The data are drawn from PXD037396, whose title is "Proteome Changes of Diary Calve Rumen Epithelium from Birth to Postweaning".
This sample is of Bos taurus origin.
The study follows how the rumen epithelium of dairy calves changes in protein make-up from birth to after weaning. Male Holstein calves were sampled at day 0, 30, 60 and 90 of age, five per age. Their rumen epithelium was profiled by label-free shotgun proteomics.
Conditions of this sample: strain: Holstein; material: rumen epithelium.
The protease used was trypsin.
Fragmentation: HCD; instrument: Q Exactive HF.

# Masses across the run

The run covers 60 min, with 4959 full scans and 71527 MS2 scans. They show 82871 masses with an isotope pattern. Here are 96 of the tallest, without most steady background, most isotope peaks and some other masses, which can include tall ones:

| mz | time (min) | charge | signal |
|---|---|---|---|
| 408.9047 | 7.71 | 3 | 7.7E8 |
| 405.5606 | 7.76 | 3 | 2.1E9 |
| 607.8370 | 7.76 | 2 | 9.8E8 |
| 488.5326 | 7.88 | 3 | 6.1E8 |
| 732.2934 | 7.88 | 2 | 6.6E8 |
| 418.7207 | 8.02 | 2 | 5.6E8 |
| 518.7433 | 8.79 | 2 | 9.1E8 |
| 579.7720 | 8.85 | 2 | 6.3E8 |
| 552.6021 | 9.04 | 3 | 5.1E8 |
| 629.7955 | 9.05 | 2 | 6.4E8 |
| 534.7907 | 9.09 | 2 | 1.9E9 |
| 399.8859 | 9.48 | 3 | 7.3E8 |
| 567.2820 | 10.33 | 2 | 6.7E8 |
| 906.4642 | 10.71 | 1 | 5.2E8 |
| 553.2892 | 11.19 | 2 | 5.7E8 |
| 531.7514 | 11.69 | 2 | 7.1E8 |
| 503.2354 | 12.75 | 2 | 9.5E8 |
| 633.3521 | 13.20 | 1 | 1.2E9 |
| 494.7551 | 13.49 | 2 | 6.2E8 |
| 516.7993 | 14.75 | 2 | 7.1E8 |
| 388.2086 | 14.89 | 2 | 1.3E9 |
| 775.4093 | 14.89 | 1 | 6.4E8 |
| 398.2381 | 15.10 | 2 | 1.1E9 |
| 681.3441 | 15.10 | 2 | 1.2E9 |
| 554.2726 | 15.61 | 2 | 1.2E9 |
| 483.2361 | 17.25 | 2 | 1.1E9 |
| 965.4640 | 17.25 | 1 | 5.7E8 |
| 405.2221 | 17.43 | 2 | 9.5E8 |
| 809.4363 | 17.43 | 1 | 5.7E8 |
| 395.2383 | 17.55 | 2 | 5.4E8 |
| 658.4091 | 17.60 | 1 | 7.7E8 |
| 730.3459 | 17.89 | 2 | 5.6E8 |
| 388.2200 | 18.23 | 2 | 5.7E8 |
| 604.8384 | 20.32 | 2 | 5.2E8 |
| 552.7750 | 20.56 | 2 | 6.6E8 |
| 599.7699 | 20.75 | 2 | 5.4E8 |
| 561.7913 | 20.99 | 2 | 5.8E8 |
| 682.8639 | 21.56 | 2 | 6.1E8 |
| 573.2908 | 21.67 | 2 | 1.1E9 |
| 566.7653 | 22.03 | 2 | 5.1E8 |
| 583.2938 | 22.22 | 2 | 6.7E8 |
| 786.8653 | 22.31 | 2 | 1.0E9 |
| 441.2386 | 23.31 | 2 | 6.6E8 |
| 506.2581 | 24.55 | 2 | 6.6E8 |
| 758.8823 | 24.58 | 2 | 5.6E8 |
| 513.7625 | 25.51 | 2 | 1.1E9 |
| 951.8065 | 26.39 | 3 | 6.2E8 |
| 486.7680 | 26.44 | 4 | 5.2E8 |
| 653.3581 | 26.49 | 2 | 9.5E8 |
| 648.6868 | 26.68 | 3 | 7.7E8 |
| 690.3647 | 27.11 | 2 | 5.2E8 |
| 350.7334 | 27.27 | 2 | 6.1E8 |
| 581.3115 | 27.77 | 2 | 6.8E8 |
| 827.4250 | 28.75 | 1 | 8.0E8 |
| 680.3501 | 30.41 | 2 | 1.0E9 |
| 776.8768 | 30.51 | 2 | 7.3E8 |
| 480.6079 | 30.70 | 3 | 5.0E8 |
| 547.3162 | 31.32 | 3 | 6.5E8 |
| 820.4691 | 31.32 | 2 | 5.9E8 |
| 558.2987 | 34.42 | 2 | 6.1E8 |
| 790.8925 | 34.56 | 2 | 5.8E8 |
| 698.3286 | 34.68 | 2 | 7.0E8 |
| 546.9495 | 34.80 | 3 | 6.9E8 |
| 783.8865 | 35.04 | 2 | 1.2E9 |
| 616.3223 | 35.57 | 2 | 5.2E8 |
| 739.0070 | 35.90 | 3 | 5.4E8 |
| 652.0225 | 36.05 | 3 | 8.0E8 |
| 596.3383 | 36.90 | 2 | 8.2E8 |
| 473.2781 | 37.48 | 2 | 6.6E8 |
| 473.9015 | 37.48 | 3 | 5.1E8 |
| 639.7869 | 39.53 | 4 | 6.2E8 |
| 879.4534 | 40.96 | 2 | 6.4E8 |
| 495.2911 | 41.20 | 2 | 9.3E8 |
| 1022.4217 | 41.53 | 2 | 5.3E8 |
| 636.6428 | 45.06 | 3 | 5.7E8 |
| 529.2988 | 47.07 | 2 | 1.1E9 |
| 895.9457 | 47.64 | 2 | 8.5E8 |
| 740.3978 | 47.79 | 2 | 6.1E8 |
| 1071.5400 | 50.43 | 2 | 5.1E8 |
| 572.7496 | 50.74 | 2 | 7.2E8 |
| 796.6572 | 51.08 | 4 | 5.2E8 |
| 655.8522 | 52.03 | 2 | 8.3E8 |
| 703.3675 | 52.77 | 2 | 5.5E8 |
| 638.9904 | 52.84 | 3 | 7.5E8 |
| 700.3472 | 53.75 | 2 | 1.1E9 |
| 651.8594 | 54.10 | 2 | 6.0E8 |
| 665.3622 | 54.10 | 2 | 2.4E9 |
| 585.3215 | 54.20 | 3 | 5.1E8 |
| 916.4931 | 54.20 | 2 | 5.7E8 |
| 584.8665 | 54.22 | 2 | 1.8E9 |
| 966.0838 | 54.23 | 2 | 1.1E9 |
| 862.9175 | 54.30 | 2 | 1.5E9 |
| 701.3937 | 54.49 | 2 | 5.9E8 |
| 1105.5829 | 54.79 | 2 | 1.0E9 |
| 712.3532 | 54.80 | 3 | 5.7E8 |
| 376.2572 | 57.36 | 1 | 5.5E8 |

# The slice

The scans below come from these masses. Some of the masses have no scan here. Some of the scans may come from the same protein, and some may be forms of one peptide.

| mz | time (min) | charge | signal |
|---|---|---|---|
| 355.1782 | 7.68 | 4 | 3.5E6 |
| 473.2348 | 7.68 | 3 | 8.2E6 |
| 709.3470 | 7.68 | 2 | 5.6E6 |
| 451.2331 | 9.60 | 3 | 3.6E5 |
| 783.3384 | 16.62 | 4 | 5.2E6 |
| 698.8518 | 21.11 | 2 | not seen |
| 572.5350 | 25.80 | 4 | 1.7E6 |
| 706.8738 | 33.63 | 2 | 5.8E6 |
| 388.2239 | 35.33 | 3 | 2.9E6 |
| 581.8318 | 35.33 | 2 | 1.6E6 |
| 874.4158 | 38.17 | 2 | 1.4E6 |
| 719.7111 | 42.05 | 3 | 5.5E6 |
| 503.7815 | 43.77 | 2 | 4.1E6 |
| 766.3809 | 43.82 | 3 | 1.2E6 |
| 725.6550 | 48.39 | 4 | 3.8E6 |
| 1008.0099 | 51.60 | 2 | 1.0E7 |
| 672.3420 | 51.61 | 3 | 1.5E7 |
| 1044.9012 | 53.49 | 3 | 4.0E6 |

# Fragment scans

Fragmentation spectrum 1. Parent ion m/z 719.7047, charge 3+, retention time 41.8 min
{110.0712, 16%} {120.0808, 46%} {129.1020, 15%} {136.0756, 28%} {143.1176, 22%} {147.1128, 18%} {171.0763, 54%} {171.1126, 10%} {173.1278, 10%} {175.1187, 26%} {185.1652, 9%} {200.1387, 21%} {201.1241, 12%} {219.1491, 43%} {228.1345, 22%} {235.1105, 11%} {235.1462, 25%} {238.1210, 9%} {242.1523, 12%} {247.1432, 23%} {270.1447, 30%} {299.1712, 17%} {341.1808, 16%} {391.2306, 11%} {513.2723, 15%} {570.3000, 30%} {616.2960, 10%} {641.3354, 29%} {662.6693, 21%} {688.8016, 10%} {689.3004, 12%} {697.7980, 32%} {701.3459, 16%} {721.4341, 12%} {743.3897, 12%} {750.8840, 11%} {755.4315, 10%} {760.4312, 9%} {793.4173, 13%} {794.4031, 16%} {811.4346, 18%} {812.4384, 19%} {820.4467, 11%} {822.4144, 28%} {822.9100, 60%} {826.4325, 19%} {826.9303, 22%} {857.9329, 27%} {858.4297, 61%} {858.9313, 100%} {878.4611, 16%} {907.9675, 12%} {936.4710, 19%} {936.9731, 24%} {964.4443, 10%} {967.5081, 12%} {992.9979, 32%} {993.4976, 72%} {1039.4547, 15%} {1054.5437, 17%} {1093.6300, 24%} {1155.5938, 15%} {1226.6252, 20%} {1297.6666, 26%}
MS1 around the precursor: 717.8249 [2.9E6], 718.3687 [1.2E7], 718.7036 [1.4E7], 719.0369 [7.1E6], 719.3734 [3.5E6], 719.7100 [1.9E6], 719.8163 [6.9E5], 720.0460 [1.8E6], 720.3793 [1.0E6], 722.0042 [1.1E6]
Putative IDs:
1) VFTASPASVAATSFSEDTLKK 90%
Peak assignments: 120.0808 Imm-F, 129.1020 y1-H2O, 147.1128 y1, 219.1491 a2, 247.1432 b2, 820.4467 y7, 826.4325 y16^2, 826.9303 y16^2 iso1, 967.5081 y8, 1054.5437 y9, 1155.5938 y10, 1226.6252 y11, 1297.6666 y12

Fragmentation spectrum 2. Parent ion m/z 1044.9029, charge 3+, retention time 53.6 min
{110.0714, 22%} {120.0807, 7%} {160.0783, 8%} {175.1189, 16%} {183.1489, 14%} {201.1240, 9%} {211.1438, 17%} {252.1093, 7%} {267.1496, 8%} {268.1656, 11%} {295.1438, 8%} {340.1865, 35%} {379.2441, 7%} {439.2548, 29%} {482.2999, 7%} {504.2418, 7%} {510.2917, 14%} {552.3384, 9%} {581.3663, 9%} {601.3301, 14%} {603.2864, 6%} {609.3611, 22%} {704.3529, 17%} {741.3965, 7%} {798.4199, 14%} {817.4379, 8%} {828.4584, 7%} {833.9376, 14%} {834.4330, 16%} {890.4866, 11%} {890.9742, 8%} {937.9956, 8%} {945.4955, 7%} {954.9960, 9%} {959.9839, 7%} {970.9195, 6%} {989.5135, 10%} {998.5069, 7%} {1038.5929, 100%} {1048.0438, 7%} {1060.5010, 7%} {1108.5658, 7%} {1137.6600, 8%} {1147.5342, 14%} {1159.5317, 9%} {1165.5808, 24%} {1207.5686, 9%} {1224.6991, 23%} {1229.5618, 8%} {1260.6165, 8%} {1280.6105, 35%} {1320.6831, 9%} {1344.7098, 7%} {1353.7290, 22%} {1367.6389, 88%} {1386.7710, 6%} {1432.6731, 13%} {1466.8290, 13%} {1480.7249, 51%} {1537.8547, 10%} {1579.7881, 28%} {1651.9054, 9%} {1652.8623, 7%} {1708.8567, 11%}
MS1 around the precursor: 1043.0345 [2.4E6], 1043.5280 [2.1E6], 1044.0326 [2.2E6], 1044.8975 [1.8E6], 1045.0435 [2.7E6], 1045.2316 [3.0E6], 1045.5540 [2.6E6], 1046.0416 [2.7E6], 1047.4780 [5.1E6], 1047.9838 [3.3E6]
Putative IDs:
1) KLHNLSFLYLDHNALESVPLNLPESLR 99%
Peak assignments: 110.0714 Imm-H, 120.0807 Imm-F, 175.1189 y1, 340.1865 int LPE, 379.2441 b3, 601.3301 y5, 741.3965 b12^2, 798.4199 b13^2, 817.4379 y15-H2O^2, 828.4584 y7, 833.9376 b14^2, 834.4330 b14^2 iso1, 890.4866 b15^2, 954.9960 b16^2, 989.5135 b17-H2O^2, 998.5069 b17^2, 1038.5929 y9, 1048.0438 b18^2, 1137.6600 y10, 1224.6991 y11, 1320.6831 y23^2, 1344.7098 b11, 1353.7290 y12, 1466.8290 y13, 1537.8547 y14, 1651.9054 y15

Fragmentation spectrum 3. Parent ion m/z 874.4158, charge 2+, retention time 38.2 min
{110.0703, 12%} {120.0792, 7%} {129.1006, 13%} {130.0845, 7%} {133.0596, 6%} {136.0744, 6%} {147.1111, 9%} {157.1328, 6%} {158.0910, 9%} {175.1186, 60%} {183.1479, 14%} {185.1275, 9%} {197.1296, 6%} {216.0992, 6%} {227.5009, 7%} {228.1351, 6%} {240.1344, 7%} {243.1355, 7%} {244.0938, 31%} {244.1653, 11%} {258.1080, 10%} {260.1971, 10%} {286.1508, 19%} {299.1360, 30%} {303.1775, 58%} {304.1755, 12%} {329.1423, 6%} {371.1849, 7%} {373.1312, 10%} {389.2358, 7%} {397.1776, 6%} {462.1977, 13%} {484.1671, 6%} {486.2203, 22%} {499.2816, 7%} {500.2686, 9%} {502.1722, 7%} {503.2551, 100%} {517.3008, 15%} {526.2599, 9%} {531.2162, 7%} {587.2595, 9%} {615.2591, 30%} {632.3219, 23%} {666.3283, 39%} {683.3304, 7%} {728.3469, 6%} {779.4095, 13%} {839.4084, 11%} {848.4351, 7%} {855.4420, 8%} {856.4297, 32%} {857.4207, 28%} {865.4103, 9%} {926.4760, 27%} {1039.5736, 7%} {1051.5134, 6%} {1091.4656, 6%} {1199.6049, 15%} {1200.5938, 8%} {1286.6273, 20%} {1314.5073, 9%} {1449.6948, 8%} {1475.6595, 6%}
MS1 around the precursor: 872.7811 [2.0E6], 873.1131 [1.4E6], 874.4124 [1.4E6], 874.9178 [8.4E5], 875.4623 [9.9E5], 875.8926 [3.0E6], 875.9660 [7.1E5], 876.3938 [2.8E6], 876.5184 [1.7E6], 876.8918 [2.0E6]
Putative IDs:
1) [+26.0157]-SGQYSC[+57.0215]IFLPEHAGR 85%
Peak assignments: 110.0703 Imm-H, 120.0792 Imm-F, 136.0744 Imm-Y, 158.0910 y1-NH3, 175.1186 y1, 286.1508 y3-NH3, 299.1360 b3, 303.1775 y3, 462.1977 b4, 531.2162 b5-H2O, 666.3283 y6, 779.4095 y7, 865.4103 prec-H2O^2, 926.4760 y8, 1039.5736 y9, 1199.6049 y10, 1286.6273 y11, 1449.6948 y12

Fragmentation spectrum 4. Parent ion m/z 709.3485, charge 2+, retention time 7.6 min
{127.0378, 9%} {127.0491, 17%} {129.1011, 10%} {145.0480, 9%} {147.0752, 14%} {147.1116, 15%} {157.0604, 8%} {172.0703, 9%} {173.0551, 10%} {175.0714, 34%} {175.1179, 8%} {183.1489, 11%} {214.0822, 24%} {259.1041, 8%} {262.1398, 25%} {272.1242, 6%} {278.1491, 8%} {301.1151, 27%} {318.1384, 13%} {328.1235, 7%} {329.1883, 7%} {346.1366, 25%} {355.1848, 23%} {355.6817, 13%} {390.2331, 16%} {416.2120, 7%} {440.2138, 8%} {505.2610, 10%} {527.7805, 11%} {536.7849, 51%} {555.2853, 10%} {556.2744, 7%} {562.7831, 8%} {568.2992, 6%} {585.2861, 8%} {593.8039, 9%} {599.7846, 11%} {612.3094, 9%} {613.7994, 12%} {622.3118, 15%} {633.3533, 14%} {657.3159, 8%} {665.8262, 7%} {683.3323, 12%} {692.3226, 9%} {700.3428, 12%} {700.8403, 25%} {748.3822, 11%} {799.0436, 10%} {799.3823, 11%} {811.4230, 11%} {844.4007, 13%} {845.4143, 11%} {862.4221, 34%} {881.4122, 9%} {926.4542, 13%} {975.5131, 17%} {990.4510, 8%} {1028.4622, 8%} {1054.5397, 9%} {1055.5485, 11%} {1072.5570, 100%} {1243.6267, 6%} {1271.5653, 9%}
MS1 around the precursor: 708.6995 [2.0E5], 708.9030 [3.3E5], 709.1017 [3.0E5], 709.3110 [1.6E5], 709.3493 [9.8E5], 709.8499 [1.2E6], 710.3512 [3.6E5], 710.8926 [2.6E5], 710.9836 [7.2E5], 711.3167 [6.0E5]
Putative IDs:
1) SSGNPLNDKDKDK 99%
Peak assignments: 129.1011 y1-H2O, 147.0752 a2, 147.1116 y1, 157.0604 b2-H2O, 172.0703 int GN, 175.0714 b2, 214.0822 b3-H2O, 259.1041 int SGN, 262.1398 y2, 318.1384 a4, 328.1235 b4-H2O, 346.1366 b4, 390.2331 y3, 440.2138 int PLND, 505.2610 y4, 527.7805 y9-H2O^2, 536.7849 y9^2, 556.2744 b6, 585.2861 y10-NH3^2, 593.8039 y10^2, 613.7994 y11-NH3^2, 622.3118 y11^2, 633.3533 y5, 657.3159 y12-NH3^2, 665.8262 y12^2, 683.3323 int PLNDKD, 700.3428 prec-H2O^2, 700.8403 prec-NH3^2, 748.3822 y6, 844.4007 y7-H2O, 845.4143 y7-NH3, 862.4221 y7, 975.5131 y8, 1028.4622 b10, 1054.5397 y9-H2O, 1055.5485 y9-NH3, 1072.5570 y9, 1243.6267 y11, 1271.5653 b12

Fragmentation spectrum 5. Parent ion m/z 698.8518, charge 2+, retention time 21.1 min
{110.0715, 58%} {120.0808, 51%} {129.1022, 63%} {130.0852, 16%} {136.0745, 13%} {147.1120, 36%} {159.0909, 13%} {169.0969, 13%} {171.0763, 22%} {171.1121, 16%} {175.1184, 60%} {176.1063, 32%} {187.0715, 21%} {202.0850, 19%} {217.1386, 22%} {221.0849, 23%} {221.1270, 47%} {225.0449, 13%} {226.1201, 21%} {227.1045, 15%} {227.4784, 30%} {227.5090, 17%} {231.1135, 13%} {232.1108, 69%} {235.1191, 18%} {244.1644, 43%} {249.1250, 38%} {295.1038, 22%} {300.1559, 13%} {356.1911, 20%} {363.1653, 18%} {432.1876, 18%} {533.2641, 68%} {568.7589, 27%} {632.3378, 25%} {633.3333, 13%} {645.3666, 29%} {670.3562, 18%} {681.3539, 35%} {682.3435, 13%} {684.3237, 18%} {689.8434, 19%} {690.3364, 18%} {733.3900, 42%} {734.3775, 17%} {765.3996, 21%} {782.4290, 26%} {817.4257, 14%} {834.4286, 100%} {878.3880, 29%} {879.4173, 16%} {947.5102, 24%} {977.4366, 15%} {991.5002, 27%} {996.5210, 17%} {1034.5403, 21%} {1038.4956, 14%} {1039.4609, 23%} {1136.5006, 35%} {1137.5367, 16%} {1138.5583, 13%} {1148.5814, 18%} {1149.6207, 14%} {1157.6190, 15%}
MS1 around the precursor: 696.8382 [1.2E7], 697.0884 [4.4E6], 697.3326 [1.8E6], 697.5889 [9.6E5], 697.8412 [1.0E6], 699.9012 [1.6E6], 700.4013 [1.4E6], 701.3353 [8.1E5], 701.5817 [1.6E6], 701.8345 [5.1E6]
Putative IDs:
1) FTNSLTTVGSNQK 99%
Peak assignments: 120.0808 Imm-F, 129.1022 y1-H2O, 130.0852 y1-NH3, 147.1120 y1, 221.1270 a2, 231.1135 b2-H2O, 249.1250 b2, 363.1653 b3, 432.1876 b4-H2O, 533.2641 y5, 632.3378 y6, 689.8434 prec-H2O^2, 690.3364 prec-NH3^2, 733.3900 y7, 834.4286 y8, 947.5102 y9, 1034.5403 y10, 1148.5814 y11

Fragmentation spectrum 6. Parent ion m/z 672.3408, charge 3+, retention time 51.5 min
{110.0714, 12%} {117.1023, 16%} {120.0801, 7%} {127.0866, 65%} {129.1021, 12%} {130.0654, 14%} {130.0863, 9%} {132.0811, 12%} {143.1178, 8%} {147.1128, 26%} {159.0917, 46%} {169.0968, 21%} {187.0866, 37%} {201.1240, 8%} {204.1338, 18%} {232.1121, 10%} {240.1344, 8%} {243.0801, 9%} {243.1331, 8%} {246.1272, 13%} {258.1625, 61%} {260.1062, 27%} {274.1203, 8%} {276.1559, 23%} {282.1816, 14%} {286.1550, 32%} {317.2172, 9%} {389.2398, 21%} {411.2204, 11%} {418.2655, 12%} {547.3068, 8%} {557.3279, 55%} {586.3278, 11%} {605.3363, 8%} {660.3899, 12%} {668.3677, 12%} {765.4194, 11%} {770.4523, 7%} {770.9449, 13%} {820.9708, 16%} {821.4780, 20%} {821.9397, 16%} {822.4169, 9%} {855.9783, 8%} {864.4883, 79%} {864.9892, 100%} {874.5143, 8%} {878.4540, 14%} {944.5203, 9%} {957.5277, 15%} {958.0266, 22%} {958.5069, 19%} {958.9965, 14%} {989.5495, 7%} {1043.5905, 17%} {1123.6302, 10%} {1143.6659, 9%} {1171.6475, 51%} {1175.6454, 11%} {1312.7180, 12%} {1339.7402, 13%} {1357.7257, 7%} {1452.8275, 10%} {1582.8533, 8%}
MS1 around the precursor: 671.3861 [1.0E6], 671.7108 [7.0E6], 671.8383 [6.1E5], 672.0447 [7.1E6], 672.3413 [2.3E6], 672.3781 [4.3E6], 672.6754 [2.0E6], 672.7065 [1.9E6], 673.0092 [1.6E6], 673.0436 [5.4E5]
Putative IDs:
1) VC[+57.0215]INSEHSVDTLLETLGK 99%
Peak assignments: 110.0714 Imm-H, 129.1021 y1-H2O, 130.0863 y1-NH3, 147.1128 y1, 201.1240 y4-NH3^2, 204.1338 y2, 232.1121 a2, 260.1062 b2, 317.2172 y3, 418.2655 y4, 547.3068 y5, 660.3899 y6, 874.5143 y8, 878.4540 y16^2, 989.5495 y9, 1175.6454 y11, 1312.7180 y12

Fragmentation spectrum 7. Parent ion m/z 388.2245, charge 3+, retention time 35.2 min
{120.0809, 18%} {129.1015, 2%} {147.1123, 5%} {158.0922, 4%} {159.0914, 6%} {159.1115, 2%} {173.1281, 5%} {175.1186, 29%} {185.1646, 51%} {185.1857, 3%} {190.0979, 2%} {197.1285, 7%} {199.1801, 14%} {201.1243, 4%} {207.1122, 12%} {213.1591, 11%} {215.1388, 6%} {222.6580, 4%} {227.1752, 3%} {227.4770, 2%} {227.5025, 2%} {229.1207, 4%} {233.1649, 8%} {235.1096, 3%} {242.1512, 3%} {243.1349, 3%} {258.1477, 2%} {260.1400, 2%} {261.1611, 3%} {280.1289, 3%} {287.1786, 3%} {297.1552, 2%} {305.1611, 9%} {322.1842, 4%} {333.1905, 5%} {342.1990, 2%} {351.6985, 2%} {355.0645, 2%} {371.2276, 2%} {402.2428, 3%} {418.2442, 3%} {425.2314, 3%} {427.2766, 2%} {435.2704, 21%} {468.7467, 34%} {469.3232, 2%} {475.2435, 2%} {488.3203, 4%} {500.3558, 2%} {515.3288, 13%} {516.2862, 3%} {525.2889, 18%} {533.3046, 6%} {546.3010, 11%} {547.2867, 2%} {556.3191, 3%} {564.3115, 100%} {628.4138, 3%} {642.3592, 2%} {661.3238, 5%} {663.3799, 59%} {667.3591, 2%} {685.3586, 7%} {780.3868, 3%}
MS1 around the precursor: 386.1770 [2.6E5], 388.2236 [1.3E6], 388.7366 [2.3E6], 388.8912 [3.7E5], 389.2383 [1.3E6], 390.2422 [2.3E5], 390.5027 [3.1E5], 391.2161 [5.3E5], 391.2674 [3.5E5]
Putative IDs:
1) LLSFEELRR 99%
Peak assignments: 120.0809 Imm-F, 158.0922 y1-NH3, 175.1186 y1, 199.1801 a2, 222.6580 y3^2, 227.1752 b2, 287.1786 y4^2, 351.6985 y5^2, 425.2314 y6^2, 427.2766 y3-NH3, 468.7467 y7^2, 516.2862 y8-H2O^2, 525.2889 y8^2, 556.3191 y4-NH3, 685.3586 y5-NH3

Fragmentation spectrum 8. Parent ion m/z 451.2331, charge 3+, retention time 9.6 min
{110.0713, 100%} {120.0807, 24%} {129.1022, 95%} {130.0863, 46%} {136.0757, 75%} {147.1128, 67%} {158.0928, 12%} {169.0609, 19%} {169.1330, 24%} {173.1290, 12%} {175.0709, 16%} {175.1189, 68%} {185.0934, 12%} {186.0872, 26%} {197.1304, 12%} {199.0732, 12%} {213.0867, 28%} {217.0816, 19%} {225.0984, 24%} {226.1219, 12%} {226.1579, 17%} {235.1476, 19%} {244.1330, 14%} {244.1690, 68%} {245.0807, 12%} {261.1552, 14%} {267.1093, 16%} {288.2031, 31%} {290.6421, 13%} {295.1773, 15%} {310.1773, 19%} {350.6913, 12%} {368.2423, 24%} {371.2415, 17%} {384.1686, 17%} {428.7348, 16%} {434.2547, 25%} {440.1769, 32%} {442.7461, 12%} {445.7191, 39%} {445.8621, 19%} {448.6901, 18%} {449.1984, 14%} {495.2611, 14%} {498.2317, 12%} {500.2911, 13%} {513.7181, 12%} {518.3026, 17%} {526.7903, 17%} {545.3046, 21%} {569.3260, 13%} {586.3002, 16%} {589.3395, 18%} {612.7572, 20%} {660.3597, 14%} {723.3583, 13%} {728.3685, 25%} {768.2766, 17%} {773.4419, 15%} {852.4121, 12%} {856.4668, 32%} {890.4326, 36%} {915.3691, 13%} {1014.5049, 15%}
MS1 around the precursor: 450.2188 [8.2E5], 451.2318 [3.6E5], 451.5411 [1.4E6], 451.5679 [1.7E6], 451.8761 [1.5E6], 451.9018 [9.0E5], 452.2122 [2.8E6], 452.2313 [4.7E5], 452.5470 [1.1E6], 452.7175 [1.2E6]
Putative IDs:
1) LSDSYSNTLPVR 60%
Peak assignments: 136.0757 Imm-Y, 158.0928 y1-NH3, 173.1290 a2, 175.1189 y1, 371.2415 y3

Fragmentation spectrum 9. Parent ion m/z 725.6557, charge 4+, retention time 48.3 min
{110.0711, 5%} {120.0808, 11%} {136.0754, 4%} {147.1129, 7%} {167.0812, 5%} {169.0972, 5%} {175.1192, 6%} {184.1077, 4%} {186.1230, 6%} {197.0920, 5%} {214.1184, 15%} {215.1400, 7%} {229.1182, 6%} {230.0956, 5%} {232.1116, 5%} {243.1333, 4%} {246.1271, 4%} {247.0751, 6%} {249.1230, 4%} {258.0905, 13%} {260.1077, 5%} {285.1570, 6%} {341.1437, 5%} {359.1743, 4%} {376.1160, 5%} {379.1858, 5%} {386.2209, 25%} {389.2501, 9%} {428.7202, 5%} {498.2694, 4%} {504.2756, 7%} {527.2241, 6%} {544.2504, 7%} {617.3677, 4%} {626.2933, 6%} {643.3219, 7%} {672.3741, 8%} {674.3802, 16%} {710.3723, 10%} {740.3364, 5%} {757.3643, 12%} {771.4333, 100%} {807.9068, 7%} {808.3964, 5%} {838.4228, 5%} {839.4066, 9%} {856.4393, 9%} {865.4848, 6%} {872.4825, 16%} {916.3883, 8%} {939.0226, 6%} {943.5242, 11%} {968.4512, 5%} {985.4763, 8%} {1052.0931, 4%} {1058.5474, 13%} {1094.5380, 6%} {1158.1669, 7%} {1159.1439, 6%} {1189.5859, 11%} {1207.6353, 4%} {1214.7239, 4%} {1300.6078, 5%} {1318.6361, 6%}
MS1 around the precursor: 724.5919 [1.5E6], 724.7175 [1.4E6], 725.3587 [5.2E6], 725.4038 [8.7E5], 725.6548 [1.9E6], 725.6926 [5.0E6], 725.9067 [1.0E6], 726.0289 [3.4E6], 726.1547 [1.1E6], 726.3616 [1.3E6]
Putative IDs: unknown

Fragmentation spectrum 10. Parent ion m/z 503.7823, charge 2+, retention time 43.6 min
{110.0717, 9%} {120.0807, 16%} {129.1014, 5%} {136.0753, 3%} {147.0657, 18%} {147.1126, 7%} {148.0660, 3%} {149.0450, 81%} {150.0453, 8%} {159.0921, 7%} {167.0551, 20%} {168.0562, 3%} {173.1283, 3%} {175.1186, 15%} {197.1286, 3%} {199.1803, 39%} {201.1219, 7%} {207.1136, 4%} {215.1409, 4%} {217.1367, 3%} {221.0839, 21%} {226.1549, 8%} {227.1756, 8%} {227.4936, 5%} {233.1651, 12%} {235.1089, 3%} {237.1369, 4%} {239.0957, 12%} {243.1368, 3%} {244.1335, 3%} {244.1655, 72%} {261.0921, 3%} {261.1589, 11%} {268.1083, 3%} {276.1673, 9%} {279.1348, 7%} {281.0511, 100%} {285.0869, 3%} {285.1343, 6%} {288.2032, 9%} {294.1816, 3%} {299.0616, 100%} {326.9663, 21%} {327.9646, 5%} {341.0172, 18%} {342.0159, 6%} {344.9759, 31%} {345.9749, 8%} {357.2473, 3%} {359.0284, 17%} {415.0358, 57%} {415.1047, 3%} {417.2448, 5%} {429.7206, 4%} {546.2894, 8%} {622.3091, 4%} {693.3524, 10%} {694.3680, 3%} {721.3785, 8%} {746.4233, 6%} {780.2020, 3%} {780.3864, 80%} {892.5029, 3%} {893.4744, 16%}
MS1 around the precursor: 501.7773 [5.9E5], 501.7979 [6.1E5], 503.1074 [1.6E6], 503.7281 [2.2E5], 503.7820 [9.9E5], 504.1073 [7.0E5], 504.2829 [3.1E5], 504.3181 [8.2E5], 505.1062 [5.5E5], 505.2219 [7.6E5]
Putative IDs:
1) LLSFEELR 99%
Peak assignments: 120.0807 Imm-F, 175.1186 y1, 199.1803 a2, 227.1756 b2, 288.2032 y2, 417.2448 y3, 546.2894 y4, 693.3524 y5, 780.3864 y6, 893.4744 y7

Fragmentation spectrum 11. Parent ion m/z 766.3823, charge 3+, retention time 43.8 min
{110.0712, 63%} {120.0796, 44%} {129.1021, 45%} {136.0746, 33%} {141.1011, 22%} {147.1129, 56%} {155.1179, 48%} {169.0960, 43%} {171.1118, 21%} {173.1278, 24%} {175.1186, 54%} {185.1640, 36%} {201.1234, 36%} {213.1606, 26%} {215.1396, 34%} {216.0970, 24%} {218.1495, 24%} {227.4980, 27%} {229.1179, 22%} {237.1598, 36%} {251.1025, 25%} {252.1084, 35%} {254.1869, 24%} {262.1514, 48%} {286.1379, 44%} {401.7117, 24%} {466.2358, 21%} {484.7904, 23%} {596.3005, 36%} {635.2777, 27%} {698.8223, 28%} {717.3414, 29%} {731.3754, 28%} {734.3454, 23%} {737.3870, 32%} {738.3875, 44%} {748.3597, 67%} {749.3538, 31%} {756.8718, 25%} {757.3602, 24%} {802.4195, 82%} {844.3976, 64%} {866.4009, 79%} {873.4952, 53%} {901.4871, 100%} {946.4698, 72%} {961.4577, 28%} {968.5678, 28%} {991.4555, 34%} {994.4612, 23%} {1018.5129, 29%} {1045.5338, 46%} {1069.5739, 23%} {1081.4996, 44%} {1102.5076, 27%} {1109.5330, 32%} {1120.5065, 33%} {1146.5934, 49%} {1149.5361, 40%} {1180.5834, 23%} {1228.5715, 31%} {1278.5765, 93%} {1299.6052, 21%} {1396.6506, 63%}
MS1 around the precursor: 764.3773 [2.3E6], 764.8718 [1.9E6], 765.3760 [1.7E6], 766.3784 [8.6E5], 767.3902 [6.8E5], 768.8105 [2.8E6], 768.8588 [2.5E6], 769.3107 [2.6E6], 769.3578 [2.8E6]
Putative IDs:
1) QRPYSVAVPAFSQGLDDYGAR 99%
Peak assignments: 120.0796 Imm-F, 136.0746 Imm-Y, 175.1186 y1, 286.1379 int GLD, 401.7117 b7^2, 466.2358 y4, 698.8223 y13^2, 731.3754 b6, 748.3597 y14^2, 802.4195 b7, 866.4009 y8, 873.4952 a8, 901.4871 b8, 994.4612 y9, 1069.5739 b10, 1081.4996 y10, 1228.5715 y11, 1299.6052 y12, 1396.6506 y13

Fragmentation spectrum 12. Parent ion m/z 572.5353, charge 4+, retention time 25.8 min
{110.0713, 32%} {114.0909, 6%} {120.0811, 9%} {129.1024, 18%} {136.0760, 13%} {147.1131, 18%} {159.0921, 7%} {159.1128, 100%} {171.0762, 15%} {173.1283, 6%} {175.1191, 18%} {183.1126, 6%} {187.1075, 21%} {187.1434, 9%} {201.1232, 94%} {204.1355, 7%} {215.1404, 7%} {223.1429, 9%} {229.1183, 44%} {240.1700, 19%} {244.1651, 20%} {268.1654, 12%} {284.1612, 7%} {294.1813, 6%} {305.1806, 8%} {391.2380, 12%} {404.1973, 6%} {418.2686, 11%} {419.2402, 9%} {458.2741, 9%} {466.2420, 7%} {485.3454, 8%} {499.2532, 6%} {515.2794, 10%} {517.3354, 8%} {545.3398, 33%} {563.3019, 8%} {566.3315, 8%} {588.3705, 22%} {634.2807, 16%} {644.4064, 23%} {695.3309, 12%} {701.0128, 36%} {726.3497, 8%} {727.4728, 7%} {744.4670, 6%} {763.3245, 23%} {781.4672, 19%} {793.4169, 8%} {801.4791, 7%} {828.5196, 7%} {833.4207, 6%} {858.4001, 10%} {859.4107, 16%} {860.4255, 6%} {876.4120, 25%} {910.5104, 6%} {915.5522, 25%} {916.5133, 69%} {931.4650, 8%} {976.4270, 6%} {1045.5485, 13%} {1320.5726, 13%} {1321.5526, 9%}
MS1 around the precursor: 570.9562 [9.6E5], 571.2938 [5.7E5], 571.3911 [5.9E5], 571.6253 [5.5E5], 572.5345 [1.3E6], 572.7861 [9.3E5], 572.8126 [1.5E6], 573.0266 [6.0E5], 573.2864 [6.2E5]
Putative IDs:
1) SVGC[+57.0215]DRPINYNTEHVGTVLR 90%
Peak assignments: 110.0713 Imm-H, 136.0760 Imm-Y, 159.1128 a2, 175.1191 y1, 187.1075 b2, 391.2380 y7^2, 545.3398 y5, 563.3019 y10^2, 644.4064 y6, 701.0128 y18^3, 781.4672 y7, 910.5104 y8

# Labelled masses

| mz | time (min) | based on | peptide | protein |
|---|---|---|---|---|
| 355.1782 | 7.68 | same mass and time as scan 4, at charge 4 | SSGNPLNDKDKDK | BSG |
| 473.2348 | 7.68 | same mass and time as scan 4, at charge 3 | SSGNPLNDKDKDK | BSG |
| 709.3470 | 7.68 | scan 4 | SSGNPLNDKDKDK | BSG |
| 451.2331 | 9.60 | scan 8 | LSDSYSNTLPVR (uncertain) | BAIAP2, if the peptide is right |
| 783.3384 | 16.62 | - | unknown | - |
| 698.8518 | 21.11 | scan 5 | FTNSLTTVGSNQK | FAM114A1 |
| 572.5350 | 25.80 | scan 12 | SVGC[+57.0215]DRPINYNTEHVGTVLR | PTGR3 |
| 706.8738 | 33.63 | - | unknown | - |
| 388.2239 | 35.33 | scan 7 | LLSFEELRR | EIF4G1 |
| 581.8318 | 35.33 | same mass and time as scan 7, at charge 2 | LLSFEELRR | EIF4G1 |
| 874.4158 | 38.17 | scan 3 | [+26.0157]-SGQYSC[+57.0215]IFLPEHAGR | BSG |
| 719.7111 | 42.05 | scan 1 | VFTASPASVAATSFSEDTLKK | COL17A1 |
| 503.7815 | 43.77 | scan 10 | LLSFEELR | EIF4G1 |
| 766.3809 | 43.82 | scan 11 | QRPYSVAVPAFSQGLDDYGAR | BAIAP2 |
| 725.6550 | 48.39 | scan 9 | unknown | - |
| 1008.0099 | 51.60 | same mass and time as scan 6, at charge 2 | VC[+57.0215]INSEHSVDTLLETLGK | ATOX1 |
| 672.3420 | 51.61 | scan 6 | VC[+57.0215]INSEHSVDTLLETLGK | ATOX1 |
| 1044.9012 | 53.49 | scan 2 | KLHNLSFLYLDHNALESVPLNLPESLR | OGN |

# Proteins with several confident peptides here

- Scans 3 and 4: 2 peptides of Basigin (BSG, F6RFP6). These scans cover residues 131-145 and 300-312 of its 320 residues.
- Scans 7 and 10: 2 peptides of Eukaryotic translation initiation factor 4 gamma 1 (EIF4G1, F1MX04). These scans cover residues 1444-1452 of its 1607 residues.